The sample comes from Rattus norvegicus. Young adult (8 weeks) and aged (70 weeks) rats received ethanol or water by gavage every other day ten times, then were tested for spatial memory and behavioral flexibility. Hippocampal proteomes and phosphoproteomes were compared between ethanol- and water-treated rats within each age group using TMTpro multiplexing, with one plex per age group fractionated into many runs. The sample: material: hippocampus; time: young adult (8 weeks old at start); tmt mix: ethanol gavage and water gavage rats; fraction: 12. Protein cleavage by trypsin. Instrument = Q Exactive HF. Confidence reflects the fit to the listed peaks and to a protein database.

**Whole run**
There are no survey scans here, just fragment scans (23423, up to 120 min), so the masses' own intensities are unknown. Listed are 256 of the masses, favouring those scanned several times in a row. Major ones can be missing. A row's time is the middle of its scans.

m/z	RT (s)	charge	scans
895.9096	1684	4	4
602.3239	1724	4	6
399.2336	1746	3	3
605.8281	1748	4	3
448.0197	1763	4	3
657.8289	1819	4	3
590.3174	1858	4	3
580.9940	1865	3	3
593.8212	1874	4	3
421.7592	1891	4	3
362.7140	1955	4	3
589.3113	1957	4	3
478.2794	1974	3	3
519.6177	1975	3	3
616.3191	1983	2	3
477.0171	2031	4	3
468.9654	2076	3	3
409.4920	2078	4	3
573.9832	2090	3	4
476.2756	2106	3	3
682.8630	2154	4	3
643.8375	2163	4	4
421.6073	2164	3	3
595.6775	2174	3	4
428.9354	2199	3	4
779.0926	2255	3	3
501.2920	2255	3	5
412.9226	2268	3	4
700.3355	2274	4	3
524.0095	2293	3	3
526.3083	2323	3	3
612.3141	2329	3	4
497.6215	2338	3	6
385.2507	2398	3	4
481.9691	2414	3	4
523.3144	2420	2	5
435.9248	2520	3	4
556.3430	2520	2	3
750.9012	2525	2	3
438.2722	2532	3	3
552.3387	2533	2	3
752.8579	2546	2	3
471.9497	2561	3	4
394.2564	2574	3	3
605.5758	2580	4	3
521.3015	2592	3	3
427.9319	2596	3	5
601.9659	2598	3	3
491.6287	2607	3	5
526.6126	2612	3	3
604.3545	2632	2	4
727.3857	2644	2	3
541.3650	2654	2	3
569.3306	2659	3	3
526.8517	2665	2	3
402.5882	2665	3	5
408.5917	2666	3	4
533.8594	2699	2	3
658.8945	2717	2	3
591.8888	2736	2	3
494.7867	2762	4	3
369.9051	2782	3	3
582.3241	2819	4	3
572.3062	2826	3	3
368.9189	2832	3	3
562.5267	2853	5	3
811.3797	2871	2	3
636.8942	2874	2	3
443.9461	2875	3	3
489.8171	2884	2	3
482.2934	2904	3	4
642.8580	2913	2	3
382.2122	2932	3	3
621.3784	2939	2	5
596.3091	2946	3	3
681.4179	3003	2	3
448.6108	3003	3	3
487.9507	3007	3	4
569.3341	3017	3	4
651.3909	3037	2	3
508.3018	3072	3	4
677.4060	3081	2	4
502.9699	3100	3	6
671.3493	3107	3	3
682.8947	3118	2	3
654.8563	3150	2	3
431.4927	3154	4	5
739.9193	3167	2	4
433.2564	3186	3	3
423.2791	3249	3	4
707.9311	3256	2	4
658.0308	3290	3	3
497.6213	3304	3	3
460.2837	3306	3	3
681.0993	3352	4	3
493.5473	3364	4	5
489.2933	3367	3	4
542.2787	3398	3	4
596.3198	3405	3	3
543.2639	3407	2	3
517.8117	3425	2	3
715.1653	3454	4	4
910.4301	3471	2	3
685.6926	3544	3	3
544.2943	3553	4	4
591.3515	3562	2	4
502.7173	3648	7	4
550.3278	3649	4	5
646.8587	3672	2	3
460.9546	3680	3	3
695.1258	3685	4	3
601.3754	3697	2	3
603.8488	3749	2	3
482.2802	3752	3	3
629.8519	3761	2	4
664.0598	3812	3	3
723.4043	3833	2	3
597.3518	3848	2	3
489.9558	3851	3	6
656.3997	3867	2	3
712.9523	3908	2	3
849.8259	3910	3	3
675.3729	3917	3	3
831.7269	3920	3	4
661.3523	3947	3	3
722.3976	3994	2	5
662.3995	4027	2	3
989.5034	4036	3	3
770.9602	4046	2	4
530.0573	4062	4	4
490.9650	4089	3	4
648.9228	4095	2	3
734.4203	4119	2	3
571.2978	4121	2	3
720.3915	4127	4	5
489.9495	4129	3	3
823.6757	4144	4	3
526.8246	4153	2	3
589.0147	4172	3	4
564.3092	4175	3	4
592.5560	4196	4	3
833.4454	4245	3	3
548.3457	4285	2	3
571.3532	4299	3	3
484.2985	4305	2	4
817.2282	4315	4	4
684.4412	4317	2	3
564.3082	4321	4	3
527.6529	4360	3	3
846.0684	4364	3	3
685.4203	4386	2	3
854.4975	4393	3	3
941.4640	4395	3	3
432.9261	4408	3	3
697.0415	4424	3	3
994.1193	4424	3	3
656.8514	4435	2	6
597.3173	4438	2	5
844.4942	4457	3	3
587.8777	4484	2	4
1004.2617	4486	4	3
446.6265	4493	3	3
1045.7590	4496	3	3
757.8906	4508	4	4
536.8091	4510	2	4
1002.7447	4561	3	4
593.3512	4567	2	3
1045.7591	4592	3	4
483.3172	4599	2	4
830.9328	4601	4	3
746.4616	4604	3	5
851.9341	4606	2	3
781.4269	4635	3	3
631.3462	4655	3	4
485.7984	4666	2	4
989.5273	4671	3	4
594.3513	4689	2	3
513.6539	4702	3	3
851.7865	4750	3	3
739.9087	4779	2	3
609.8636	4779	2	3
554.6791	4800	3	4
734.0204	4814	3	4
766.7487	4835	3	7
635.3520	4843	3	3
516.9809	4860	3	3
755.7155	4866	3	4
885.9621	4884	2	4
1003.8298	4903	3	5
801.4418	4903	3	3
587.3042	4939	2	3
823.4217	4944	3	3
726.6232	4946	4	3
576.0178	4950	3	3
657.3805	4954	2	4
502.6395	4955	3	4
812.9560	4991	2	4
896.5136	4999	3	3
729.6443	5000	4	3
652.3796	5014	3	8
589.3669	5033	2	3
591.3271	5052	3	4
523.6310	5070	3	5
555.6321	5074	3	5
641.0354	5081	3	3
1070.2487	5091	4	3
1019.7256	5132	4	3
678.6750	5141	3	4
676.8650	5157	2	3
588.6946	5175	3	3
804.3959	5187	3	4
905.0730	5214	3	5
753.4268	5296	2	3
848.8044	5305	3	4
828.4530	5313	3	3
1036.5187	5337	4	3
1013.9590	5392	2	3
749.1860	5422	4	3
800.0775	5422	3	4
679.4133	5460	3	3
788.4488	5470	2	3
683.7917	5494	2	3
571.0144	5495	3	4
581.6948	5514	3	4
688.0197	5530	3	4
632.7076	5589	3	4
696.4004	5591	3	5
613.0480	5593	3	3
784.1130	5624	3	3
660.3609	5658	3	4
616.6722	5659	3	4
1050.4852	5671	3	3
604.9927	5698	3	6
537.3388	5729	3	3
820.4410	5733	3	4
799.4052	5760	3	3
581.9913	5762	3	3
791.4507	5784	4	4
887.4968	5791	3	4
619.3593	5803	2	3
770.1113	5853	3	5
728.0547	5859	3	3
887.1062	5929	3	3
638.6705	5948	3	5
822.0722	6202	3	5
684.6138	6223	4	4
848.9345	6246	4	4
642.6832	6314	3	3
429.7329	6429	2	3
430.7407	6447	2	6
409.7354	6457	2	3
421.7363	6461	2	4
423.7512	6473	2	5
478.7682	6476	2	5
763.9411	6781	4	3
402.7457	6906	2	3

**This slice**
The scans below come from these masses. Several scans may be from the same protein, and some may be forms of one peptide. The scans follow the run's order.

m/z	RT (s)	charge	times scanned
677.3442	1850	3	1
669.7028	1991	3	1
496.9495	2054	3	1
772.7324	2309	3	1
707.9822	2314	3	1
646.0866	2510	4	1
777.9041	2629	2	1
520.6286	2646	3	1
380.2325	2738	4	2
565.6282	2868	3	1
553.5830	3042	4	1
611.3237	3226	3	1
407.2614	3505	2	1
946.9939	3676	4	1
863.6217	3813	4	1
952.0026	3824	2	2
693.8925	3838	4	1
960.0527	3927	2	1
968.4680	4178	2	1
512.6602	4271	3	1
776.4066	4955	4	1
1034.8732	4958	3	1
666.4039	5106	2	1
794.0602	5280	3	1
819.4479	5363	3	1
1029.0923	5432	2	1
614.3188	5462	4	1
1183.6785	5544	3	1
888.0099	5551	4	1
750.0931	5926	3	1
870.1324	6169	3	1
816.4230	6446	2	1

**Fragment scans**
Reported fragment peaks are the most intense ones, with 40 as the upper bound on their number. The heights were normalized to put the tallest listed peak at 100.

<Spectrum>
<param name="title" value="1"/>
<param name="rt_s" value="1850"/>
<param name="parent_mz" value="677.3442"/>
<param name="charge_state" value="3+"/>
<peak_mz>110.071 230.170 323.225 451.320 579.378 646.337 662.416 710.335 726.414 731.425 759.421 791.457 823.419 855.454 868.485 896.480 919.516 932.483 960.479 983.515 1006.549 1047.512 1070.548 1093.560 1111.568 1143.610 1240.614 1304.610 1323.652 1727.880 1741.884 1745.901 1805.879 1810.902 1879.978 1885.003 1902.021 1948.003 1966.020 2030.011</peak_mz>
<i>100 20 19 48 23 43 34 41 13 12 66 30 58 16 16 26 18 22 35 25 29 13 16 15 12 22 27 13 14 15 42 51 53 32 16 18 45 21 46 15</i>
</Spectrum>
Sequence: (tmtpro)-M(ox)EELHSQEM(ox)QK(tmtpro) (prob. 99%)
From: Splicing factor proline and glutamine rich (Sfpq, A0ABZ3NND6)
Peak assignments: 451.320 is y1, 579.378 is y2, 726.414 is y3, 855.454 is y4, 983.515 is y5, 1070.548 is y6, 710.335 is b3, 823.419 is b4, 960.479 is b5, 1047.512 is b6, 1304.610 is b8, 662.416 is y3-CH4SO, 791.457 is y4-CH4SO, 919.516 is y5-CH4SO, 1006.549 is y6-CH4SO, 1143.610 is y7-CH4SO, 646.337 is b3-CH4SO, 759.421 is b4-CH4SO, 896.480 is b5-CH4SO, 1111.568 is b7-CH4SO, 1240.614 is b8-CH4SO, 932.483 is a5, 2030.011 is p, 110.071 is immonium H

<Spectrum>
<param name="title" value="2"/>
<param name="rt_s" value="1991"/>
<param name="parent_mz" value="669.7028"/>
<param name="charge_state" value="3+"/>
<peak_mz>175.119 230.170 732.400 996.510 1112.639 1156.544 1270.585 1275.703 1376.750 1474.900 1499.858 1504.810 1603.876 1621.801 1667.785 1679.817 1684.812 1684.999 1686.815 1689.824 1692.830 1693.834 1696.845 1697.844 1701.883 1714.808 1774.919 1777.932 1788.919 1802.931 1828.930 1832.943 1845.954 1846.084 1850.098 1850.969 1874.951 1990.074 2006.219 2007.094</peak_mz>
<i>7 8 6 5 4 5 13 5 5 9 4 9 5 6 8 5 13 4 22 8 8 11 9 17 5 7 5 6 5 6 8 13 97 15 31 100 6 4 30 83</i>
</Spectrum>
Sequence: (tmtpro)-K(tmtpro)NC(cam)TYTQVQTR (prob. 90%)
From: Transcription elongation factor A protein 1 (Tcea1, Q4KLL0) (or a close relative)
Peak assignments: 175.119 is y1, 732.400 is y6, 996.510 is y8, 1156.544 is y9, 1270.585 is y10, 1112.639 is b4, 1275.703 is b5, 1376.750 is b6, 1504.810 is b7, 1603.876 is b8, 2007.094 is p

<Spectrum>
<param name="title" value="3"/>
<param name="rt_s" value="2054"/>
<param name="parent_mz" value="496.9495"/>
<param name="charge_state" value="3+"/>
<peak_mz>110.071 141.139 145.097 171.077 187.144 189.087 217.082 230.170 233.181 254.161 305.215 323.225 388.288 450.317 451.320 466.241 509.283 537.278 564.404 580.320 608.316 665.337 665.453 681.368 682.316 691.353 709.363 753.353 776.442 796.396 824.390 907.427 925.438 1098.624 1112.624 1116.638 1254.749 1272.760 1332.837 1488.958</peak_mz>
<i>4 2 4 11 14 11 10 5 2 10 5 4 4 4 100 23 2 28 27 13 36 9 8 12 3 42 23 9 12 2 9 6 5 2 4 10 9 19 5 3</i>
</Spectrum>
Sequence: TDPRPDAATIK(tmtpro) (prob. 99%)
From: Tripeptidyl-peptidase 2 (Tpp2, Q64560)
Peak assignments: 451.320 is y1, 564.404 is y2, 665.453 is y3, 1272.760 is y9, 217.082 is b2, 682.316 is b6, 753.353 is b7, 824.390 is b8, 925.438 is b9, 1254.749 is y9-H2O, 907.427 is b9-H2O, 189.087 is a2, 796.396 is a8, 254.161 is int. PR, 466.241 is int. DPRP, 537.278 is int. PRPDA, 608.316 is int. PRPDAA, 305.215 is cleaved tag

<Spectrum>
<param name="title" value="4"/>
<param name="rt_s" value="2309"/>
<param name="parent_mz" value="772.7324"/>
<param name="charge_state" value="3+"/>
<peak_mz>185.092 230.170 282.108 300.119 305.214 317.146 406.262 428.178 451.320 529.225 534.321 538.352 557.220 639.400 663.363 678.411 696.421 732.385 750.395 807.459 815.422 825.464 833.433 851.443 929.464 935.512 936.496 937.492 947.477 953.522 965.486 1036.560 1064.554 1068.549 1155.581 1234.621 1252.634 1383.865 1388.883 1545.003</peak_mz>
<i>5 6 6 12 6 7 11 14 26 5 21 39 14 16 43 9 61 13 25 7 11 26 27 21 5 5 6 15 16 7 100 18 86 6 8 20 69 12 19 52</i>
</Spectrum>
Sequence: (tmtpro)-TQESTNVPSDQEGTSK(tmtpro) (prob. 99%)
From: Pericentriolar material 1 (Pcm1, A0A8I5ZUW5)
Peak assignments: 451.320 is y1, 538.352 is y2, 639.400 is y3, 696.421 is y4, 825.464 is y5, 953.522 is y6, 1068.549 is y7, 1155.581 is y8, 1252.634 is y9, 406.262 is b1, 534.321 is b2, 663.363 is b3, 750.395 is b4, 851.443 is b5, 965.486 is b6, 1064.554 is b7, 678.411 is y4-H2O, 807.459 is y5-H2O, 935.512 is y6-H2O, 936.496 is y6-NH3, 1234.621 is y9-H2O, 732.385 is b4-H2O, 833.433 is b5-H2O, 947.477 is b6-H2O, 937.492 is a6, 1036.560 is a7, 185.092 is int. PS, 282.108 is int. PSD-H2O, 300.119 is int. PSD, 428.178 is int. PSDQ, 557.220 is int. PSDQE, 305.214 is cleaved tag

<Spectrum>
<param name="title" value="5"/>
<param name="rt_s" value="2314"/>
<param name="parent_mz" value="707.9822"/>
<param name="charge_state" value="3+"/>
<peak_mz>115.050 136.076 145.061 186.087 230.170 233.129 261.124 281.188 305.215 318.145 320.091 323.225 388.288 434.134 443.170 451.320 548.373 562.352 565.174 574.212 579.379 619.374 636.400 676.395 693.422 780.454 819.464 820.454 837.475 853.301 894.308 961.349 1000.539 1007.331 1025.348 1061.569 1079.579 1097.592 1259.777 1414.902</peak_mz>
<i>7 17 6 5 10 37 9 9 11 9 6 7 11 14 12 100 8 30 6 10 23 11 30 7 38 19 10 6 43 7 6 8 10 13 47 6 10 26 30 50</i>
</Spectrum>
Sequence: MGGGGTMNM(ox)GDPYGSGGQK(tmtpro) (prob. 90%) or MGGGGTM(ox)NMGDPYGSGGQK(tmtpro) (prob. 10%)
From: Splicing factor proline and glutamine rich (Sfpq, A0ABZ3NND6)
Peak assignments, assuming the first: 451.320 is y1, 579.379 is y2, 636.400 is y3, 693.422 is y4, 780.454 is y5, 837.475 is y6, 1000.539 is y7, 1097.592 is y8, 853.301 is b9, 1025.348 is b11, 562.352 is y2-NH3, 619.374 is y3-NH3, 676.395 is y4-NH3, 819.464 is y6-H2O, 820.454 is y6-NH3, 1079.579 is y8-H2O, 443.170 is b6-H2O, 574.212 is b7-H2O, 961.349 is b11-CH4SO, 1007.331 is b11-H2O, 115.050 is int. GG, 145.061 is int. GS, 186.087 is int. GQ, 233.129 is int. PY-CO, 261.124 is int. PY, 318.145 is int. PYG, 320.091 is int. M(ox)GD, 434.134 is int. NM(ox)GD, 136.076 is immonium Y, 305.215 is cleaved tag

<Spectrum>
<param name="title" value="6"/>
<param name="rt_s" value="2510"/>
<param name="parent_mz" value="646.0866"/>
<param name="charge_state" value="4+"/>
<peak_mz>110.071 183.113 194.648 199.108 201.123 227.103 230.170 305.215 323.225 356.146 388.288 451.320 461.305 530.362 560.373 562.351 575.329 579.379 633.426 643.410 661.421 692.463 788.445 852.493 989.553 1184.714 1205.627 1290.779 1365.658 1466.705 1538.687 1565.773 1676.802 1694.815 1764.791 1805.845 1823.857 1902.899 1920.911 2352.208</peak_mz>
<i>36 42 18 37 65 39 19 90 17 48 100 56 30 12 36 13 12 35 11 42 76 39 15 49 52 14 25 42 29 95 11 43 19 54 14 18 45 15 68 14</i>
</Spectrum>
Sequence: EVK(tmtpro)PEEVTC(cam)SEHC(cam)LQK(tmtpro) (prob. 99%)
From: Mitochondrial import inner membrane translocase subunit Tim9 (Timm9, Q9WV97)
Peak assignments: 451.320 is y1, 579.379 is y2, 692.463 is y3, 852.493 is y4, 989.553 is y5, 1205.627 is y7, 1365.658 is y8, 1466.705 is y9, 1565.773 is y10, 1694.815 is y11, 1823.857 is y12, 1920.911 is y13, 661.421 is b3, 562.351 is y2-NH3, 1676.802 is y11-H2O, 1805.845 is y12-H2O, 1902.899 is y13-H2O, 643.410 is b3-H2O, 201.123 is a2, 633.426 is a3, 199.108 is int. PE-CO, 227.103 is int. PE, 356.146 is int. PEE, 530.362 is int. K(tmtpro)P, 788.445 is int. K(tmtpro)PEE, 110.071 is immonium H, 305.215 is cleaved tag

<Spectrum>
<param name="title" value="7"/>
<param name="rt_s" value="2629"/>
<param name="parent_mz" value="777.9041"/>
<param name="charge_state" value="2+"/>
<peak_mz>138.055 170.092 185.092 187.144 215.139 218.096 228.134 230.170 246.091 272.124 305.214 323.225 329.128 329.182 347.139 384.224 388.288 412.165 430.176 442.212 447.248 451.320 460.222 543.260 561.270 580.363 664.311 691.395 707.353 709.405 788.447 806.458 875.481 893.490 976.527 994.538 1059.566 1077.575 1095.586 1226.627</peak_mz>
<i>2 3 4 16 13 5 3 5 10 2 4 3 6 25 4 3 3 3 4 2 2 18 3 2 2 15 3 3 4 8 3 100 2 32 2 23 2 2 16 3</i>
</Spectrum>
Sequence: TLNMTTSPEEK(tmtpro) (prob. 99%)
From: GMP synthase [glutamine-hydrolyzing] (Gmps, Q4V7C6)
Peak assignments: 451.320 is y1, 580.363 is y2, 709.405 is y3, 806.458 is y4, 893.490 is y5, 447.248 is y5^2, 994.538 is y6, 1095.586 is y7, 1226.627 is y8, 215.139 is b2, 329.182 is b3, 460.222 is b4, 561.270 is b5, 691.395 is y3-H2O, 788.447 is y4-H2O, 875.481 is y5-H2O, 976.527 is y6-H2O, 1077.575 is y7-H2O, 442.212 is b4-H2O, 543.260 is b5-H2O, 187.144 is a2, 185.092 is int. SP, 218.096 is int. NM-CO, 228.134 is int. LN, 246.091 is int. NM, 329.128 is int. NMT-H2O, 347.139 is int. NMT, 305.214 is cleaved tag

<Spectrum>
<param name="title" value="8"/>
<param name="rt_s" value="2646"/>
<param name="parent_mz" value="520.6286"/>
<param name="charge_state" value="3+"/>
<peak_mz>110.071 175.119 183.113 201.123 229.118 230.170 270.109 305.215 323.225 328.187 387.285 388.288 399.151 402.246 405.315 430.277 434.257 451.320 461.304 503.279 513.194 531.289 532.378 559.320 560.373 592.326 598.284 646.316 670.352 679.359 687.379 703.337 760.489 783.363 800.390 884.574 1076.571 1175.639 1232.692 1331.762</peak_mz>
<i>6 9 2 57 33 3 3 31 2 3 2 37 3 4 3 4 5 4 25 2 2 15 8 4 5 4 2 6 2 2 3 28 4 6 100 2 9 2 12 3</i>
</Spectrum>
Sequence: DLVK(tmtpro)PGDENLR (prob. 99%)
From: GRIP1-associated protein 1 (Gripap1, Q9JHZ4)
Peak assignments: 175.119 is y1, 402.246 is y3, 531.289 is y4, 646.316 is y5, 703.337 is y6, 800.390 is y7, 1232.692 is y8, 1331.762 is y9, 229.118 is b2, 328.187 is b3, 760.489 is b4, 783.363 is y7-NH3, 201.123 is a2, 270.109 is int. PGD, 399.151 is int. PGDE, 513.194 is int. PGDEN, 532.378 is int. VK(tmtpro), 305.215 is cleaved tag

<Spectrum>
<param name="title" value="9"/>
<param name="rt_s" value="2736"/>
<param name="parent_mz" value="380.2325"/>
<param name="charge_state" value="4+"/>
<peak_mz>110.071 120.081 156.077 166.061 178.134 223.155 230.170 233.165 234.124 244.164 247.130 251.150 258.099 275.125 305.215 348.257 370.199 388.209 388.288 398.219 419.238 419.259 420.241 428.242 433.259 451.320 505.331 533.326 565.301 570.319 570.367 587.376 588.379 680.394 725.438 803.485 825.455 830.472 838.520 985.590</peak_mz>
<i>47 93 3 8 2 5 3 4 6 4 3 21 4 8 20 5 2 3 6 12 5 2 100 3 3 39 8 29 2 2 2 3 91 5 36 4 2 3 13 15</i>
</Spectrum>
Sequence: (tmtpro)-DLFLHHK(tmtpro) (prob. 99%)
From: Secretagogin (Scgn, Q6R556)
Peak assignments: 451.320 is y1, 588.379 is y2, 725.438 is y3, 838.520 is y4, 985.590 is y5, 420.241 is b1, 533.326 is b2, 680.394 is b3, 570.367 is y2-H2O, 505.331 is a2, 223.155 is int. LH-CO, 247.130 is int. HH-CO, 251.150 is int. LH, 275.125 is int. HH, 388.209 is int. LHH, 398.219 is int. FLH, 110.071 is immonium H, 120.081 is immonium F, 305.215 is cleaved tag

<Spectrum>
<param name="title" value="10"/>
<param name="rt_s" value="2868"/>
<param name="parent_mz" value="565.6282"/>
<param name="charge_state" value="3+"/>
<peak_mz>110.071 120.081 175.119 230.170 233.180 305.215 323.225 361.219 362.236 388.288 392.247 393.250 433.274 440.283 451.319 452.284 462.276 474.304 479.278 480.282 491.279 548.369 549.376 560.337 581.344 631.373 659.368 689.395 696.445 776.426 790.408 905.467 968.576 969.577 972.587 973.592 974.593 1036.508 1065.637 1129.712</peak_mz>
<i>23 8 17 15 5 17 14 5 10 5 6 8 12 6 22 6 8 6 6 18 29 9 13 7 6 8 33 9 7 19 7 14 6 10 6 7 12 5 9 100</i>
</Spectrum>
Sequence: (tmtpro)-GEPAMESSQIVSR (prob. 99%)
From: Pericentriolar material 1 (Pcm1, A0A8I5ZUW5)
Peak assignments: 175.119 is y1, 361.219 is y3, 474.304 is y4, 689.395 is y6, 776.426 is y7, 905.467 is y8, 1036.508 is y9, 362.236 is b1, 491.279 is b2, 659.368 is b4, 790.408 is b5, 560.337 is a3, 631.373 is a4, 305.215 is cleaved tag

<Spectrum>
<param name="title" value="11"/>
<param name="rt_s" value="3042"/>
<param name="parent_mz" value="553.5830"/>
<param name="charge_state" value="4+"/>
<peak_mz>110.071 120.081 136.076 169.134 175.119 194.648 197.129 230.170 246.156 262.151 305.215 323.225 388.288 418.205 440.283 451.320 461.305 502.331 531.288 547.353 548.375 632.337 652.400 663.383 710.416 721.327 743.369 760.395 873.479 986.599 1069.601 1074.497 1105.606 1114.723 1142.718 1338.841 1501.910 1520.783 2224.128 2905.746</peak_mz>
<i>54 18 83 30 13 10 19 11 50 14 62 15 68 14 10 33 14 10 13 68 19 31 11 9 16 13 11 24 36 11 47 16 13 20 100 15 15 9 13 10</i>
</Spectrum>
Sequence: K(tmtpro)NYK(tmtpro)PVLQTIGDAR (prob. 98%)
From: Neutral cholesterol ester hydrolase 1 (Nceh1, B2GV54)
Peak assignments: 175.119 is y1, 246.156 is y2, 418.205 is y4, 531.288 is y5, 632.337 is y6, 760.395 is y7, 873.479 is y8, 1069.601 is y10, 1501.910 is y11, 547.353 is b2, 710.416 is b3, 1142.718 is b4, 1338.841 is b6, 743.369 is y7-NH3, 1114.723 is a4, 169.134 is int. PV-CO, 197.129 is int. PV, 652.400 is int. PVLQTI, 136.076 is immonium Y, 305.215 is cleaved tag

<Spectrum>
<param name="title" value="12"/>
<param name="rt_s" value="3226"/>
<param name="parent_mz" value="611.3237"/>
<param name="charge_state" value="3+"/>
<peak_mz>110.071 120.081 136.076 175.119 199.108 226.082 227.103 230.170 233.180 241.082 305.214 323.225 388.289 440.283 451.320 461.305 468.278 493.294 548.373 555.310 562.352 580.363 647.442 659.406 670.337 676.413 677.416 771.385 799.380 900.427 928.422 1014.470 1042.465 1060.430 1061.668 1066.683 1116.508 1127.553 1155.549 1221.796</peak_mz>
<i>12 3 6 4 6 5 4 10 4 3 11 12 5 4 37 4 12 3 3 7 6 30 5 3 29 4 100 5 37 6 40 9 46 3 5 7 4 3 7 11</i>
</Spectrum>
Sequence: (tmtpro)-YSDEENLPEK(tmtpro) (prob. 99%)
From: Allograft inflammatory factor 1-like (Aif1l, A0ABK0LGL3)
Peak assignments: 451.320 is y1, 580.363 is y2, 677.416 is y3, 468.278 is b1, 555.310 is b2, 670.337 is b3, 799.380 is b4, 928.422 is b5, 1042.465 is b6, 1155.549 is b7, 562.352 is y2-H2O, 659.406 is y3-H2O, 440.283 is a1, 771.385 is a4, 900.427 is a5, 1014.470 is a6, 1127.553 is a7, 199.108 is int. PE-CO, 227.103 is int. PE, 136.076 is immonium Y, 305.214 is cleaved tag

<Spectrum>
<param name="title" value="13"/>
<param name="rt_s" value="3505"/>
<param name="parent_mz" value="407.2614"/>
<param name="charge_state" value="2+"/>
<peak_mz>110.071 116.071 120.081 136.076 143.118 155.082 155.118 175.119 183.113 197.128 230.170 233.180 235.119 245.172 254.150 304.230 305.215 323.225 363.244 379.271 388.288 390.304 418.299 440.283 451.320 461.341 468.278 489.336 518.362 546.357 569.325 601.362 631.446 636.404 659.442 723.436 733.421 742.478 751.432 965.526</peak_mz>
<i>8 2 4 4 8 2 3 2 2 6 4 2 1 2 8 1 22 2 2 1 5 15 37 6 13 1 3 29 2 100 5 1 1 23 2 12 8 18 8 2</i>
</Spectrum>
Sequence: no confident match

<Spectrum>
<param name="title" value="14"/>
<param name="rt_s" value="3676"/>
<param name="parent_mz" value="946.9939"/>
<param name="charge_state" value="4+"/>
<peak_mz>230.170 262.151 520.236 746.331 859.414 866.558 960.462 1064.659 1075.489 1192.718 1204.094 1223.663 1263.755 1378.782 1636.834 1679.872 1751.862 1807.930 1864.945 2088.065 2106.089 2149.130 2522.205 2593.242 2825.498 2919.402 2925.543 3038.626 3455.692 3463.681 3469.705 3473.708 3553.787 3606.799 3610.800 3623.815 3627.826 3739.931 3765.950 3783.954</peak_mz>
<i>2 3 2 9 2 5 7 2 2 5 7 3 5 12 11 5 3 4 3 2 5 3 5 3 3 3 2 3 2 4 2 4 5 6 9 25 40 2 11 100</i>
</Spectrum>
Sequence: (tmtpro)-K(tmtpro)EPTQADGEDQILDK(tmtpro)EDTLPEEESR (prob. 99%)
From: Erythrocyte membrane protein band 4.1-like 2 (Epb41l2, A0A0G2K162)
Peak assignments: 262.151 is y2, 520.236 is y4, 746.331 is y6, 859.414 is y7, 960.462 is y8, 1075.489 is y9, 1636.834 is y11, 1751.862 is y12, 1864.945 is y13, 2106.089 is y15, 1204.094 is y18^2, 2522.205 is y19, 2593.242 is y20, 2919.402 is y23, 866.558 is b2, 1064.659 is b4, 1192.718 is b5, 1263.755 is b6, 1378.782 is b7, 1679.872 is b10, 1807.930 is b11, 2149.130 is b14, 2825.498 is b17, 2088.065 is y15-H2O

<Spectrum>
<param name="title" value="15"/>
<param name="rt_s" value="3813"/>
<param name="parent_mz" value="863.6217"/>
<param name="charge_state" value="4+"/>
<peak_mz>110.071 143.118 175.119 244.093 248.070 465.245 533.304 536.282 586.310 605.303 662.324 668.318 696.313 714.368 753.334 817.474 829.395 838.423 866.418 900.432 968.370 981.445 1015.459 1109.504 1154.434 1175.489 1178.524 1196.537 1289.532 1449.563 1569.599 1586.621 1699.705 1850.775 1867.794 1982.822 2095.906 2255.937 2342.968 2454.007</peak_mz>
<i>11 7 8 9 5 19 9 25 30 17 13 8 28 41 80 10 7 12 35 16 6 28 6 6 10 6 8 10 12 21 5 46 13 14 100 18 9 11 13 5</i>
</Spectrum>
Sequence: (tmtpro)-C(cam)AC(cam)GLDQSC(cam)IDPALHC(cam)NC(cam)DADQPQWR (prob. 99%)
From: Contactin-associated protein 1 (Cntnap1, P97846)
Peak assignments: 175.119 is y1, 586.310 is y4, 714.368 is y5, 829.395 is y6, 900.432 is y7, 1015.459 is y8, 1175.489 is y9, 1289.532 is y10, 1449.563 is y11, 1586.621 is y12, 1699.705 is y13, 1867.794 is y15, 1982.822 is y16, 2095.906 is y17, 2255.937 is y18, 2342.968 is y19, 465.245 is b1, 536.282 is b2, 696.313 is b3, 753.334 is b4, 866.418 is b5, 981.445 is b6, 1109.504 is b7, 1196.537 is b8, 1569.599 is y12-NH3, 1850.775 is y15-NH3, 2454.007 is y20-NH3, 1178.524 is b8-H2O, 668.318 is a3, 838.423 is a5, 244.093 is int. DQ, 248.070 is int. SC(cam), 110.071 is immonium H

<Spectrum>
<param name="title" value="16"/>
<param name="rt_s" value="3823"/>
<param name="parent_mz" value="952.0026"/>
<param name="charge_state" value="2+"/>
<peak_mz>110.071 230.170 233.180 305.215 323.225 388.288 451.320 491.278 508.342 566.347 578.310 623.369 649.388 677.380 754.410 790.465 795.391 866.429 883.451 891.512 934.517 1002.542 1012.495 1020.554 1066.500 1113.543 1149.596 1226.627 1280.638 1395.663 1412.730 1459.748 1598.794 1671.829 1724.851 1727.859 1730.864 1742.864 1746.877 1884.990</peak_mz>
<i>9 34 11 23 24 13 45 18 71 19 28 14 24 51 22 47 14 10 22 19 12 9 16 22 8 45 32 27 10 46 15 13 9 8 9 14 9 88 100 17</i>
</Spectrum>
Sequence: (tmtpro)-GESVITEEMN(deam)GK(tmtpro) (prob. 99%)
From: Erythrocyte membrane protein band 4.1-like 2 (Epb41l2, A0A0G2K162)
Peak assignments: 451.320 is y1, 508.342 is y2, 623.369 is y3, 754.410 is y4, 883.451 is y5, 1012.495 is y6, 1113.543 is y7, 1226.627 is y8, 1412.730 is y10, 491.278 is b2, 578.310 is b3, 677.380 is b4, 790.465 is b5, 891.512 is b6, 1020.554 is b7, 1149.596 is b8, 1280.638 is b9, 1395.663 is b10, 866.429 is y5-NH3, 1002.542 is b7-H2O, 649.388 is a4, 305.215 is cleaved tag

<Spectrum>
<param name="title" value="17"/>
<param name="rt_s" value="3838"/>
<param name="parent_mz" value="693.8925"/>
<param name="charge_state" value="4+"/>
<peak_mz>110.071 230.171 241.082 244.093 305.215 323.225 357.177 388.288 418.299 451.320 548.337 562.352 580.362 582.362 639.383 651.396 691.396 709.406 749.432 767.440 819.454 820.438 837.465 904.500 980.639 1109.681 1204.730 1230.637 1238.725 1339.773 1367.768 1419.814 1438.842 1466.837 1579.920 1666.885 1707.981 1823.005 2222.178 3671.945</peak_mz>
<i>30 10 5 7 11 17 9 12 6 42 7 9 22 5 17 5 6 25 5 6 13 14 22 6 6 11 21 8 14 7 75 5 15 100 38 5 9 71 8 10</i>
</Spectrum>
Sequence: K(tmtpro)DK(tmtpro)EEEVIQDIQEEK(tmtpro) (prob. 85%) or (tmtpro)-KDK(tmtpro)EEEVIQDIQEEK(tmtpro) (prob. 10%)
From: Erythrocyte membrane protein band 4.1-like 2 (Epb41l2, A0A0G2K162)
Peak assignments, assuming the first: 451.320 is y1, 580.362 is y2, 709.406 is y3, 837.465 is y4, 548.337 is b2, 980.639 is b3, 1109.681 is b4, 1238.725 is b5, 1367.768 is b6, 1466.837 is b7, 1579.920 is b8, 1707.981 is b9, 1823.005 is b10, 562.352 is y2-H2O, 691.396 is y3-H2O, 819.454 is y4-H2O, 820.438 is y4-NH3, 1339.773 is a6, 1438.842 is a7, 244.093 is int. QD, 357.177 is int. IQD, 305.215 is cleaved tag

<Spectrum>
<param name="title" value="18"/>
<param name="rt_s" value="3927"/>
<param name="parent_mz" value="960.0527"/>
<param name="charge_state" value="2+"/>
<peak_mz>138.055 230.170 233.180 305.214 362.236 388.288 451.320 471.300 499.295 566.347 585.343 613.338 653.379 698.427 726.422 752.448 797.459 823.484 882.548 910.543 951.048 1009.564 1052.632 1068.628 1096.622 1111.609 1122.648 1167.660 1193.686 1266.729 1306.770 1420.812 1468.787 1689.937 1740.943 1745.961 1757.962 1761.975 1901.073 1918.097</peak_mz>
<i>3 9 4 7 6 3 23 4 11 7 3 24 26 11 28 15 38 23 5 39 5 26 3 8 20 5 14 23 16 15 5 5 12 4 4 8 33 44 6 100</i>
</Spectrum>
Sequence: (tmtpro)-GHNIALWAVSDK(tmtpro) (prob. 99%)
From: Tectonin beta-propeller repeat-containing protein 1 (Tecpr1, Q3ZBA0)
Peak assignments: 451.320 is y1, 566.347 is y2, 653.379 is y3, 752.448 is y4, 823.484 is y5, 1009.564 is y6, 1122.648 is y7, 1193.686 is y8, 1306.770 is y9, 1420.812 is y10, 362.236 is b1, 499.295 is b2, 613.338 is b3, 726.422 is b4, 797.459 is b5, 910.543 is b6, 1096.622 is b7, 1167.660 is b8, 1266.729 is b9, 1468.787 is b11, 471.300 is a2, 585.343 is a3, 698.427 is a4, 882.548 is a6, 1068.628 is a7, 951.048 is p-H2O^2, 305.214 is cleaved tag

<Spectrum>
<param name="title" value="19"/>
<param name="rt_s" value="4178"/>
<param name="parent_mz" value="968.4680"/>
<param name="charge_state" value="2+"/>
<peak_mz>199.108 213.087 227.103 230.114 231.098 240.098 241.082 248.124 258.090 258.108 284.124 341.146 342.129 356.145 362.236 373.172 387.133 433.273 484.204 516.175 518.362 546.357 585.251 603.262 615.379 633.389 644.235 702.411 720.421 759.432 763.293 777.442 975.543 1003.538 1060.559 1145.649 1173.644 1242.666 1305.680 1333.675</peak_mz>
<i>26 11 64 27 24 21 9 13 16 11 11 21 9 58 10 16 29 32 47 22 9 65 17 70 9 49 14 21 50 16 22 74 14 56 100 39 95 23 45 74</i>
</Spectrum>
Sequence: (tmtpro)-GALSSGPEGLC(cam)PEEQT (prob. 99%)
From: DCN1-like protein 3 (Dcun1d3, Q4V8B2)
Peak assignments: 248.124 is y2, 603.262 is y5, 763.293 is y6, 362.236 is b1, 433.273 is b2, 546.357 is b3, 633.389 is b4, 720.421 is b5, 777.442 is b6, 1003.538 is b8, 1060.559 is b9, 1173.644 is b10, 1333.675 is b11, 230.114 is y2-H2O, 231.098 is y2-NH3, 585.251 is y5-H2O, 615.379 is b4-H2O, 702.411 is b5-H2O, 759.432 is b6-H2O, 518.362 is a3, 975.543 is a8, 1145.649 is a10, 1305.680 is a11, 199.108 is int. PE-CO, 227.103 is int. PE, 240.098 is int. EQ-H2O, 258.090 is int. C(cam)P, 258.108 is int. EQ, 284.124 is int. GPE, 341.146 is int. GPEG, 356.145 is int. PEE, 387.133 is int. C(cam)PE, 484.204 is int. PEEQ, 516.175 is int. C(cam)PEE

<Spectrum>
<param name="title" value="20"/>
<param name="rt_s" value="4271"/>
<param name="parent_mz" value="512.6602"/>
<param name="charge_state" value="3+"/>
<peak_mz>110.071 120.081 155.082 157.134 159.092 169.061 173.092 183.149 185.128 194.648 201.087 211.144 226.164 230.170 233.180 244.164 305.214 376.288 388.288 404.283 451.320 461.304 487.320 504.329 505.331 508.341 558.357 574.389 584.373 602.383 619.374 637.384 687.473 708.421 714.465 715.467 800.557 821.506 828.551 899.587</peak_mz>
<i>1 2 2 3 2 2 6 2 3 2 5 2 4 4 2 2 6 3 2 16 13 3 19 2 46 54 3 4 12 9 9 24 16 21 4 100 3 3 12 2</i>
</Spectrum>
Sequence: (tmtpro)-VTPLLAEGK(tmtpro) (prob. 99%)
From: Erythrocyte membrane protein band 4.1-like 2 (Epb41l2, A0A0G2K162)
Peak assignments: 451.320 is y1, 226.164 is y1^2, 508.341 is y2, 637.384 is y3, 708.421 is y4, 821.506 is y5, 404.283 is b1, 505.331 is b2, 602.383 is b3, 715.467 is b4, 828.551 is b5, 899.587 is b6, 619.374 is y3-H2O, 487.320 is b2-H2O, 584.373 is b3-H2O, 376.288 is a1, 574.389 is a3, 687.473 is a4, 800.557 is a5, 157.134 is int. LA-CO, 173.092 is int. AE-CO, 183.149 is int. PL-CO, 185.128 is int. LA, 201.087 is int. AE, 211.144 is int. PL, 305.214 is cleaved tag

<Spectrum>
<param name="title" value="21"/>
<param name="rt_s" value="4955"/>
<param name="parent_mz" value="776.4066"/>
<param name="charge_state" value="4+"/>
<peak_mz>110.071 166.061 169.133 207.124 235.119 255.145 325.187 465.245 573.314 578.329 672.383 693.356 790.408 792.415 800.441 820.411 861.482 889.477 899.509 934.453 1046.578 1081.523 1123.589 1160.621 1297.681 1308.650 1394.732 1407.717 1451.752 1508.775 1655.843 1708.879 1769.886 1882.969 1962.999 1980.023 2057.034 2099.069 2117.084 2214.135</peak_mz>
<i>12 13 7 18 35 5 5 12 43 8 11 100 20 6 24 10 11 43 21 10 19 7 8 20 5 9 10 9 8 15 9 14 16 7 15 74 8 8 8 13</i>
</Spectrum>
Sequence: (tmtpro)-C(cam)LDPVPHPINFGGPHNFVQVPGFPR (prob. 99%)
From: Contactin-associated protein 1 (Cntnap1, P97846)
Peak assignments: 573.314 is y5, 672.383 is y6, 800.441 is y7, 899.509 is y8, 1046.578 is y9, 1160.621 is y10, 1297.681 is y11, 1394.732 is y12, 1451.752 is y13, 1508.775 is y14, 1655.843 is y15, 1769.886 is y16, 1882.969 is y17, 1980.023 is y18, 2117.084 is y19, 2214.135 is y20, 465.245 is b1, 578.329 is b2, 693.356 is b3, 790.408 is b4, 889.477 is b5, 1123.589 is b7, 1708.879 is b13, 2057.034 is b16, 255.145 is y2-NH3, 1962.999 is y18-NH3, 1407.717 is b23-NH3^2, 861.482 is a5, 207.124 is int. PH-CO, 235.119 is int. PH, 325.187 is int. PIN, 110.071 is immonium H

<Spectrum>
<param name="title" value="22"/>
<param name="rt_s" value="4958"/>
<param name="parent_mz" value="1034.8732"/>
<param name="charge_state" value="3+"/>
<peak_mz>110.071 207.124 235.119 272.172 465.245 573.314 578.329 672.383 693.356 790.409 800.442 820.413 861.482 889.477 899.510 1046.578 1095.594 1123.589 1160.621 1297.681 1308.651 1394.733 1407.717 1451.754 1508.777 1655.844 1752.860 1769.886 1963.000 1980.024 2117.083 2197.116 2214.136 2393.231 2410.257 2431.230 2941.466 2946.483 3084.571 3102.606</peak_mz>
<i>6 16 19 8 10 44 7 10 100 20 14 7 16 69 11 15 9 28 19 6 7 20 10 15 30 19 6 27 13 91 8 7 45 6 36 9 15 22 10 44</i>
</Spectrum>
The same neutral mass as scan 21, at another charge and at about the same time. Recurring here: that scan's y12, y13, y14, y15, y16, y18, y19 and y20.
Sequence: (tmtpro)-C(cam)LDPVPHPINFGGPHNFVQVPGFPR (prob. 99%)
From: Contactin-associated protein 1 (Cntnap1, P97846)
Peak assignments: 272.172 is y2, 573.314 is y5, 672.383 is y6, 800.442 is y7, 899.510 is y8, 1046.578 is y9, 1160.621 is y10, 1297.681 is y11, 1394.733 is y12, 1451.754 is y13, 1508.777 is y14, 1655.844 is y15, 1769.886 is y16, 1980.024 is y18, 2117.083 is y19, 2214.136 is y20, 2410.257 is y22, 465.245 is b1, 578.329 is b2, 693.356 is b3, 790.409 is b4, 889.477 is b5, 1123.589 is b7, 2431.230 is b19, 1752.860 is y16-NH3, 1963.000 is y18-NH3, 2197.116 is y20-NH3, 2393.231 is y22-NH3, 1407.717 is b23-NH3^2, 861.482 is a5, 1095.594 is a7, 3102.606 is p, 207.124 is int. PH-CO, 235.119 is int. PH, 110.071 is immonium H

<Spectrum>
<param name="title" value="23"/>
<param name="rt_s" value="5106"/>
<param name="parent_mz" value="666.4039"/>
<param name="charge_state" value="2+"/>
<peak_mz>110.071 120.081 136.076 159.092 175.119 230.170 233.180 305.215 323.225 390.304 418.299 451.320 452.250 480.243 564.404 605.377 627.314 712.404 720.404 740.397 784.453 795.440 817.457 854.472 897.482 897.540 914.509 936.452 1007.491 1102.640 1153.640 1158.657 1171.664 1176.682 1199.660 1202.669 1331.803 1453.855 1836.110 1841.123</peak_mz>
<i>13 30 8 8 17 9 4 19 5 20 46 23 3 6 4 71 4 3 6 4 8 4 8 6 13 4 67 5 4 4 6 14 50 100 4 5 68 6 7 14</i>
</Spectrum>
Sequence: (tmtpro)-LPPDGLFLR (prob. 99%)
From: Leucine-rich repeat and fibronectin type III domain-containing protein 1 (Lrfn1, P0C7J6)
Peak assignments: 175.119 is y1, 605.377 is y5, 720.404 is y6, 817.457 is y7, 914.509 is y8, 418.299 is b1, 784.453 is b5, 897.540 is b6, 897.482 is y8-NH3, 390.304 is a1, 1331.803 is p, 480.243 is int. PPDGL, 627.314 is int. PPDGLF, 120.081 is immonium F, 305.215 is cleaved tag

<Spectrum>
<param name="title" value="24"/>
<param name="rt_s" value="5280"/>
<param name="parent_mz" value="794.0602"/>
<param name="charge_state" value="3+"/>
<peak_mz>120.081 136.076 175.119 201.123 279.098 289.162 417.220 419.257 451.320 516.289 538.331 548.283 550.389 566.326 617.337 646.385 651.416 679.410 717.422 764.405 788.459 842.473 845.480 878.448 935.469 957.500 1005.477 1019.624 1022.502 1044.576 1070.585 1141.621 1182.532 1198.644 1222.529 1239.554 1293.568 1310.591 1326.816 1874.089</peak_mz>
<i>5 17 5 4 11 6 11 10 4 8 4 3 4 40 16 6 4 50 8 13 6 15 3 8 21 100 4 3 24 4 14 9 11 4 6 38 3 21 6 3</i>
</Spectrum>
Sequence: (tmtpro)-NFLYDIAGC(cam)SGNFTVQNR (prob. 99%)
From: GMP synthase [glutamine-hydrolyzing] (Gmps, Q4V7C6)
Peak assignments: 175.119 is y1, 289.162 is y2, 417.220 is y3, 516.289 is y4, 617.337 is y5, 764.405 is y6, 878.448 is y7, 935.469 is y8, 1022.502 is y9, 1182.532 is y10, 1239.554 is y11, 1310.591 is y12, 419.257 is b1, 566.326 is b2, 679.410 is b3, 842.473 is b4, 957.500 is b5, 1070.585 is b6, 1141.621 is b7, 1198.644 is b8, 1005.477 is y9-NH3, 1222.529 is y11-NH3, 1293.568 is y12-NH3, 538.331 is a2, 651.416 is a3, 201.123 is int. TV, 279.098 is int. YD, 120.081 is immonium F, 136.076 is immonium Y
Probably mixed in: (tmtpro)-GAAAAAAGQAGTVPPGAPGAPPLPGMAIVK(tmtpro), 4+, precursor 794.45. Ions: 451.320 is y1, 550.389 is y2, 646.385 is b5, 717.422 is b6, 788.459 is b7, 845.480 is b8, 1019.624 is y7, 1044.576 is b10, 1326.816 is y10, 1874.089 is y17

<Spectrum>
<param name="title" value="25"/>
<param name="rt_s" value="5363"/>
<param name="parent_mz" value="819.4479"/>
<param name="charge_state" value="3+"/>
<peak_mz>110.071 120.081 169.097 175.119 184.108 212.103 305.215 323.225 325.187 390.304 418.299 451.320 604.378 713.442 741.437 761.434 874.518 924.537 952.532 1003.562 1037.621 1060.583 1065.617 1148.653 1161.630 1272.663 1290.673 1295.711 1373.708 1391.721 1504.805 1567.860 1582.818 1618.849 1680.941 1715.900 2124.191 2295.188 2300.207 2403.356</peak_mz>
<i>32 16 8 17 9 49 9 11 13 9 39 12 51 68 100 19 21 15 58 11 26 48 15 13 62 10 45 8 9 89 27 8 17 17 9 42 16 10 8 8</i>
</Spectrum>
Sequence: (tmtpro)-IWHPNITETGEIC(cam)LSLLR (prob. 99%)
From: NEDD8-conjugating enzyme UBE2F (Ube2f, Q5U203)
Peak assignments: 175.119 is y1, 761.434 is y6, 874.518 is y7, 1003.562 is y8, 1060.583 is y9, 1161.630 is y10, 1290.673 is y11, 1391.721 is y12, 1504.805 is y13, 1618.849 is y14, 1715.900 is y15, 418.299 is b1, 604.378 is b2, 741.437 is b3, 952.532 is b5, 1065.617 is b6, 1295.711 is b8, 1582.818 is b11, 1272.663 is y11-H2O, 1373.708 is y12-H2O, 1148.653 is b7-H2O, 390.304 is a1, 713.442 is a3, 924.537 is a5, 1037.621 is a6, 184.108 is int. PN-CO, 212.103 is int. PN, 325.187 is int. PNI, 110.071 is immonium H, 305.215 is cleaved tag

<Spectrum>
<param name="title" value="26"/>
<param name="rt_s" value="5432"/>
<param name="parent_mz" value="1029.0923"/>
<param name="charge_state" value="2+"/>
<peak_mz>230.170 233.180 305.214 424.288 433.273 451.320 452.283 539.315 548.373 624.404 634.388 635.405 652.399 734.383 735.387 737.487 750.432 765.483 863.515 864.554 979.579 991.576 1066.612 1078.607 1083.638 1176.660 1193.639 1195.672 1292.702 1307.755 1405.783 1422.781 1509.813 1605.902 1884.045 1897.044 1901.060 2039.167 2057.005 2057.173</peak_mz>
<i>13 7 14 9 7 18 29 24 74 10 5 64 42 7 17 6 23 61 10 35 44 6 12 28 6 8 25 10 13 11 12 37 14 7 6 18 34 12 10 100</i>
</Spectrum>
Sequence: (tmtpro)-FSLLVDSQLDSPK(tmtpro) (prob. 99%)
From: Contactin-associated protein 1 (Cntnap1, P97846)
Peak assignments: 451.320 is y1, 548.373 is y2, 635.405 is y3, 750.432 is y4, 863.515 is y5, 991.576 is y6, 1078.607 is y7, 1193.639 is y8, 1292.702 is y9, 1405.783 is y10, 1605.902 is y12, 452.283 is b1, 539.315 is b2, 652.399 is b3, 765.483 is b4, 864.554 is b5, 979.579 is b6, 1066.612 is b7, 1307.755 is b9, 1422.781 is b10, 1509.813 is b11, 634.388 is b3-H2O, 1176.660 is b8-H2O, 424.288 is a1, 624.404 is a3, 737.487 is a4, 2057.173 is p, 305.214 is cleaved tag

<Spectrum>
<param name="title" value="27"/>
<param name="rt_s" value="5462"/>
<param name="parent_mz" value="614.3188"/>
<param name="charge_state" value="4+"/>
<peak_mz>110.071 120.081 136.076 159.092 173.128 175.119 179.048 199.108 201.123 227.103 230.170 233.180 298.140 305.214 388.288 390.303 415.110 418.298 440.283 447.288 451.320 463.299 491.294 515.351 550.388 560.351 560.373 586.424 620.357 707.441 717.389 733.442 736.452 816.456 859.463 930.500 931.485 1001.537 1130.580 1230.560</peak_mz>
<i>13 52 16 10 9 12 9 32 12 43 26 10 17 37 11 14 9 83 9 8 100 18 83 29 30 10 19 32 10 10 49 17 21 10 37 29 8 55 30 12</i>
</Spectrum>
Sequence: (tmtpro)-WPEVDDDSIEDLGEVK(tmtpro) (prob. 90%)
From: Density-regulated protein (Denr, B0BNB2)
Peak assignments: 451.320 is y1, 550.388 is y2, 736.452 is y4, 491.294 is b1, 717.389 is b3, 816.456 is b4, 931.485 is b5, 1230.560 is b8-H2O, 463.299 is a1, 560.351 is a2, 159.092 is immonium W, 305.214 is cleaved tag

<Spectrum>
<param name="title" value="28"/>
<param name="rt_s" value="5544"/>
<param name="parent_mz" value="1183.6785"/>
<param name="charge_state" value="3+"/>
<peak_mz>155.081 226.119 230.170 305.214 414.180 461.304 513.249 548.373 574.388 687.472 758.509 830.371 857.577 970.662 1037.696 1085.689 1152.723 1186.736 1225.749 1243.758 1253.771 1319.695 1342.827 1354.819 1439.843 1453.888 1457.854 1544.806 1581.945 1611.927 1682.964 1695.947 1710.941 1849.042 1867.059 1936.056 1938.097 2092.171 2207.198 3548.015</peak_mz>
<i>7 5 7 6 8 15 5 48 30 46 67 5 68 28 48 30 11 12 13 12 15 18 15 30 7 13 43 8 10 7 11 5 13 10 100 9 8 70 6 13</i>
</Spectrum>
Sequence: (tmtpro)-GVLIAVLDTGVDPGAPGMQVTTDGK(tmtpro)PK(tmtpro) (prob. 99%)
From: Tripeptidyl-peptidase 2 (Tpp2, Q64560)
Peak assignments: 548.373 is y2, 1037.696 is y4, 1152.723 is y5, 1253.771 is y6, 1354.819 is y7, 1453.888 is y8, 1581.945 is y9, 1867.059 is y12, 1938.097 is y13, 2092.171 is y15, 2207.198 is y16, 461.304 is b2, 574.388 is b3, 687.472 is b4, 758.509 is b5, 857.577 is b6, 970.662 is b7, 1085.689 is b8, 1186.736 is b9, 1243.758 is b10, 1342.827 is b11, 1457.854 is b12, 1611.927 is b14, 1682.964 is b15, 1695.947 is y10-NH3, 1849.042 is y12-H2O, 1225.749 is b10-H2O, 1439.843 is b12-H2O, 155.081 is int. PG, 226.119 is int. PGA, 414.180 is int. PGMQ, 513.249 is int. PGMQV, 305.214 is cleaved tag

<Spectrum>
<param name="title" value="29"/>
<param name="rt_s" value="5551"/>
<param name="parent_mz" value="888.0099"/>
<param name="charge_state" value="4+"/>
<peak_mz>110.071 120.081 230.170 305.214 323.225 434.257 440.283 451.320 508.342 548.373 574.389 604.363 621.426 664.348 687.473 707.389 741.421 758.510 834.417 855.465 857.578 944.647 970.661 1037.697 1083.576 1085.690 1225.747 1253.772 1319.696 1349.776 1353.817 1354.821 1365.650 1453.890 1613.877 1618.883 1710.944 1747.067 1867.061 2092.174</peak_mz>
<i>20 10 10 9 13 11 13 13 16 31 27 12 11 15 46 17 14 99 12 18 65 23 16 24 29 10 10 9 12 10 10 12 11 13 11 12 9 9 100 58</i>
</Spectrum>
The same neutral mass as scan 28, in a different charge state and at about the same time. The peaks in common include scan 28's b8, y2, y4, y6, y7, y8, y12 and y15.
Sequence: (tmtpro)-GVLIAVLDTGVDPGAPGMQVTTDGK(tmtpro)PK(tmtpro) (prob. 99%)
From: Tripeptidyl-peptidase 2 (Tpp2, Q64560)
Peak assignments: 451.320 is y1, 548.373 is y2, 1037.697 is y4, 1253.772 is y6, 1354.821 is y7, 1453.890 is y8, 1867.061 is y12, 2092.174 is y15, 574.389 is b3, 687.473 is b4, 758.510 is b5, 857.578 is b6, 970.661 is b7, 1085.690 is b8, 1225.747 is b10-H2O, 305.214 is cleaved tag

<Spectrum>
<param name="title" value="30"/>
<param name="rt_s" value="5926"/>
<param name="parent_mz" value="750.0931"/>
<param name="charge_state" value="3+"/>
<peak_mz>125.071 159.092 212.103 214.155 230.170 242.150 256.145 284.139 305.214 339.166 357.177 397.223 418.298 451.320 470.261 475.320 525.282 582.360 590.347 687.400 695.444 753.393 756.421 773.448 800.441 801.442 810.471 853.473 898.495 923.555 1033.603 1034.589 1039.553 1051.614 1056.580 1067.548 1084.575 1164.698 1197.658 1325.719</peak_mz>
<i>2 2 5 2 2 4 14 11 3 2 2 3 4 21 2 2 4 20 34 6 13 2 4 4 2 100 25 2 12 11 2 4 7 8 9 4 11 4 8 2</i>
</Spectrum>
Sequence: (tmtpro)-IGDPNPWLQIDLMK(tmtpro) (prob. 99%)
From: Contactin-associated protein 1 (Cntnap1, P97846)
Peak assignments: 451.320 is y1, 582.360 is y2, 695.444 is y3, 810.471 is y4, 923.555 is y5, 1051.614 is y6, 1164.698 is y7, 418.298 is b1, 475.320 is b2, 590.347 is b3, 687.400 is b4, 801.442 is b5, 898.495 is b6, 1084.575 is b7, 1197.658 is b8, 1325.719 is b9, 397.223 is y4-NH3^2, 1033.603 is y6-H2O, 1034.589 is y6-NH3, 1067.548 is b7-NH3, 773.448 is a5, 1056.580 is a7, 212.103 is int. PN, 214.155 is int. LQ-CO, 242.150 is int. LQ, 256.145 is int. PW-CO, 284.139 is int. PW, 357.177 is int. QID, 470.261 is int. LQID, 525.282 is int. PWLQ, 753.393 is int. PWLQID, 159.092 is immonium W, 305.214 is cleaved tag

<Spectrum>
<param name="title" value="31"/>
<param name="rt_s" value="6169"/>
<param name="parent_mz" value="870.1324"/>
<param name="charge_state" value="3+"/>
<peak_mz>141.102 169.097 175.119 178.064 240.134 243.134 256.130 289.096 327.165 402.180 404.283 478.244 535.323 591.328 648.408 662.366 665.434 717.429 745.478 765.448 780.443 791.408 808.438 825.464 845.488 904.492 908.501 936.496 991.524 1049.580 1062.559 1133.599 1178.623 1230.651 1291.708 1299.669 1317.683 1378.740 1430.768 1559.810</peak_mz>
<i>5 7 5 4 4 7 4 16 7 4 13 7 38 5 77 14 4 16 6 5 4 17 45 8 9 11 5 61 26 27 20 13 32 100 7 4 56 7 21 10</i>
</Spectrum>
Sequence: (tmtpro)-VMIC(cam)QLEISPAASLEALTMAR (prob. 99%)
From: Ribokinase (Rbks, A6HA35)
Peak assignments: 175.119 is y1, 478.244 is y4, 591.328 is y5, 662.366 is y6, 791.408 is y7, 904.492 is y8, 991.524 is y9, 1062.559 is y10, 1133.599 is y11, 1230.651 is y12, 1317.683 is y13, 1430.768 is y14, 1559.810 is y15, 404.283 is b1, 535.323 is b2, 648.408 is b3, 808.438 is b4, 936.496 is b5, 1049.580 is b6, 1178.623 is b7, 1291.708 is b8, 1378.740 is b9, 1299.669 is y13-H2O, 780.443 is a4, 908.501 is a5, 141.102 is int. PA-CO, 169.097 is int. PA, 240.134 is int. PAA, 243.134 is int. LE, 256.130 is int. SPA, 289.096 is int. C(cam)Q, 327.165 is int. SPAA, 402.180 is int. IC(cam)Q

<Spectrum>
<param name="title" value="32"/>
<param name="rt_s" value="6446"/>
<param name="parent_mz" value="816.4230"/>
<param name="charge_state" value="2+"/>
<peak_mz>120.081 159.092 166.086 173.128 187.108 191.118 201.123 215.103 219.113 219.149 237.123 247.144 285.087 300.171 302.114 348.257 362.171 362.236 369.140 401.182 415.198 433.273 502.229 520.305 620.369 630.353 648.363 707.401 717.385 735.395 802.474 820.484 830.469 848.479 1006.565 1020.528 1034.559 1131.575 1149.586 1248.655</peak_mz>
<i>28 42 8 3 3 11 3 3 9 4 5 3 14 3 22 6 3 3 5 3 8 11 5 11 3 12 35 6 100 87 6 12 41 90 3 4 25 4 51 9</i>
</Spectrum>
Sequence: (tmtpro)-GASQSLWDVFAF (prob. 99%)
From: Contactin-associated protein 1 (Cntnap1, P97846)
Peak assignments: 166.086 is y1, 237.123 is y2, 362.236 is b1, 433.273 is b2, 520.305 is b3, 648.363 is b4, 735.395 is b5, 848.479 is b6, 1034.559 is b7, 1149.586 is b8, 1248.655 is b9, 219.113 is y2-H2O, 630.353 is b4-H2O, 717.385 is b5-H2O, 830.469 is b6-H2O, 1131.575 is b8-H2O, 620.369 is a4, 707.401 is a5, 820.484 is a6, 1006.565 is a7, 173.128 is int. SL-CO, 187.108 is int. DV-CO, 201.123 is int. SL, 215.103 is int. DV, 219.149 is int. VF-CO, 247.144 is int. VF, 300.171 is int. LW, 302.114 is int. WD, 362.171 is int. DVF, 401.182 is int. WDV, 415.198 is int. LWD, 502.229 is int. SLWD, 120.081 is immonium F, 159.092 is immonium W

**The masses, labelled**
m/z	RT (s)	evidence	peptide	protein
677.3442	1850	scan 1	(tmtpro)-M(ox)EELHSQEM(ox)QK(tmtpro)	Sfpq
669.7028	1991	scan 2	(tmtpro)-K(tmtpro)NC(cam)TYTQVQTR	Tcea1 (or a close relative)
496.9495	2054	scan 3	TDPRPDAATIK(tmtpro)	Tpp2
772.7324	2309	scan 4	(tmtpro)-TQESTNVPSDQEGTSK(tmtpro)	Pcm1
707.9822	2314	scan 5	MGGGGTMNM(ox)GDPYGSGGQK(tmtpro) (site uncertain)	Sfpq
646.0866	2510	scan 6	EVK(tmtpro)PEEVTC(cam)SEHC(cam)LQK(tmtpro)	Timm9
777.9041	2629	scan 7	TLNMTTSPEEK(tmtpro)	Gmps
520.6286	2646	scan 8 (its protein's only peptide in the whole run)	DLVK(tmtpro)PGDENLR	Gripap1 (rests on one peptide)
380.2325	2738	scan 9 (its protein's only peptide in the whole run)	(tmtpro)-DLFLHHK(tmtpro)	Scgn (rests on one peptide)
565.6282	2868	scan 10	(tmtpro)-GEPAMESSQIVSR	Pcm1
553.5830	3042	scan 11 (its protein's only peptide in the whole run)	K(tmtpro)NYK(tmtpro)PVLQTIGDAR	Nceh1 (rests on one peptide)
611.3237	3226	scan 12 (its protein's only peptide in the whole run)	(tmtpro)-YSDEENLPEK(tmtpro)	Aif1l (rests on one peptide)
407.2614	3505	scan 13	unlabelled	-
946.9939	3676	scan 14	(tmtpro)-K(tmtpro)EPTQADGEDQILDK(tmtpro)EDTLPEEESR	Epb41l2
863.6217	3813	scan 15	(tmtpro)-C(cam)AC(cam)GLDQSC(cam)IDPALHC(cam)NC(cam)DADQPQWR	Cntnap1
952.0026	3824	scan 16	(tmtpro)-GESVITEEMN(deam)GK(tmtpro)	Epb41l2
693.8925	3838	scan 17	K(tmtpro)DK(tmtpro)EEEVIQDIQEEK(tmtpro) (site uncertain)	Epb41l2
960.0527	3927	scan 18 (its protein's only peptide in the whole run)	(tmtpro)-GHNIALWAVSDK(tmtpro)	Tecpr1 (rests on one peptide)
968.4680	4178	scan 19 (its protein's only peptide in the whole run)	(tmtpro)-GALSSGPEGLC(cam)PEEQT	Dcun1d3 (rests on one peptide)
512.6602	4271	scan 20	(tmtpro)-VTPLLAEGK(tmtpro)	Epb41l2
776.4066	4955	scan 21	(tmtpro)-C(cam)LDPVPHPINFGGPHNFVQVPGFPR	Cntnap1
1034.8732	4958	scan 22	(tmtpro)-C(cam)LDPVPHPINFGGPHNFVQVPGFPR	Cntnap1
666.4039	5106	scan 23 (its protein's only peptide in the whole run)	(tmtpro)-LPPDGLFLR	Lrfn1 (rests on one peptide)
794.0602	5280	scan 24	(tmtpro)-NFLYDIAGC(cam)SGNFTVQNR	Gmps
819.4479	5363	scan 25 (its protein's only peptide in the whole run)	(tmtpro)-IWHPNITETGEIC(cam)LSLLR	Ube2f (rests on one peptide)
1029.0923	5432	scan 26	(tmtpro)-FSLLVDSQLDSPK(tmtpro)	Cntnap1
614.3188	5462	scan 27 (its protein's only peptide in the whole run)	(tmtpro)-WPEVDDDSIEDLGEVK(tmtpro)	Denr (rests on one peptide)
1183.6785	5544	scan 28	(tmtpro)-GVLIAVLDTGVDPGAPGMQVTTDGK(tmtpro)PK(tmtpro)	Tpp2
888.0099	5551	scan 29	(tmtpro)-GVLIAVLDTGVDPGAPGMQVTTDGK(tmtpro)PK(tmtpro)	Tpp2
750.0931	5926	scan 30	(tmtpro)-IGDPNPWLQIDLMK(tmtpro)	Cntnap1
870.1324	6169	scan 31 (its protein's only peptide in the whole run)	(tmtpro)-VMIC(cam)QLEISPAASLEALTMAR	Rbks (rests on one peptide)
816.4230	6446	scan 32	(tmtpro)-GASQSLWDVFAF	Cntnap1

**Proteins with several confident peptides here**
- Scans 1 and 5: 2 peptides of Splicing factor proline and glutamine rich (Sfpq, A0ABZ3NND6). These scans cover residues 562-572 and 625-643 of its 720 residues.
- Scans 3, 28 and 29: 2 peptides of Tripeptidyl-peptidase 2 (Tpp2, Q64560). These scans cover residues 37-63 and 1100-1110 of its 1249 residues.
- Scans 4 and 10: 2 peptides of Pericentriolar material 1 (Pcm1, A0A8I5ZUW5). These scans cover residues 196-208 and 1949-1964 of its 2128 residues.
- Scans 7 and 24: 2 peptides of GMP synthase [glutamine-hydrolyzing] (Gmps, Q4V7C6). These scans cover residues 205-222 and 326-336 of its 693 residues.
- Scans 14, 16, 17 and 20: 4 peptides of Erythrocyte membrane protein band 4.1-like 2 (Epb41l2, A0A0G2K162). These scans cover residues 100-124, 165-179, 595-603 and 745-756 of its 1048 residues.
- Scans 15, 21, 22, 26, 30 and 32: 5 peptides of Contactin-associated protein 1 (Cntnap1, P97846). These scans cover residues 66-79, 191-202, 356-380, 716-741 and 1170-1182 of its 1381 residues.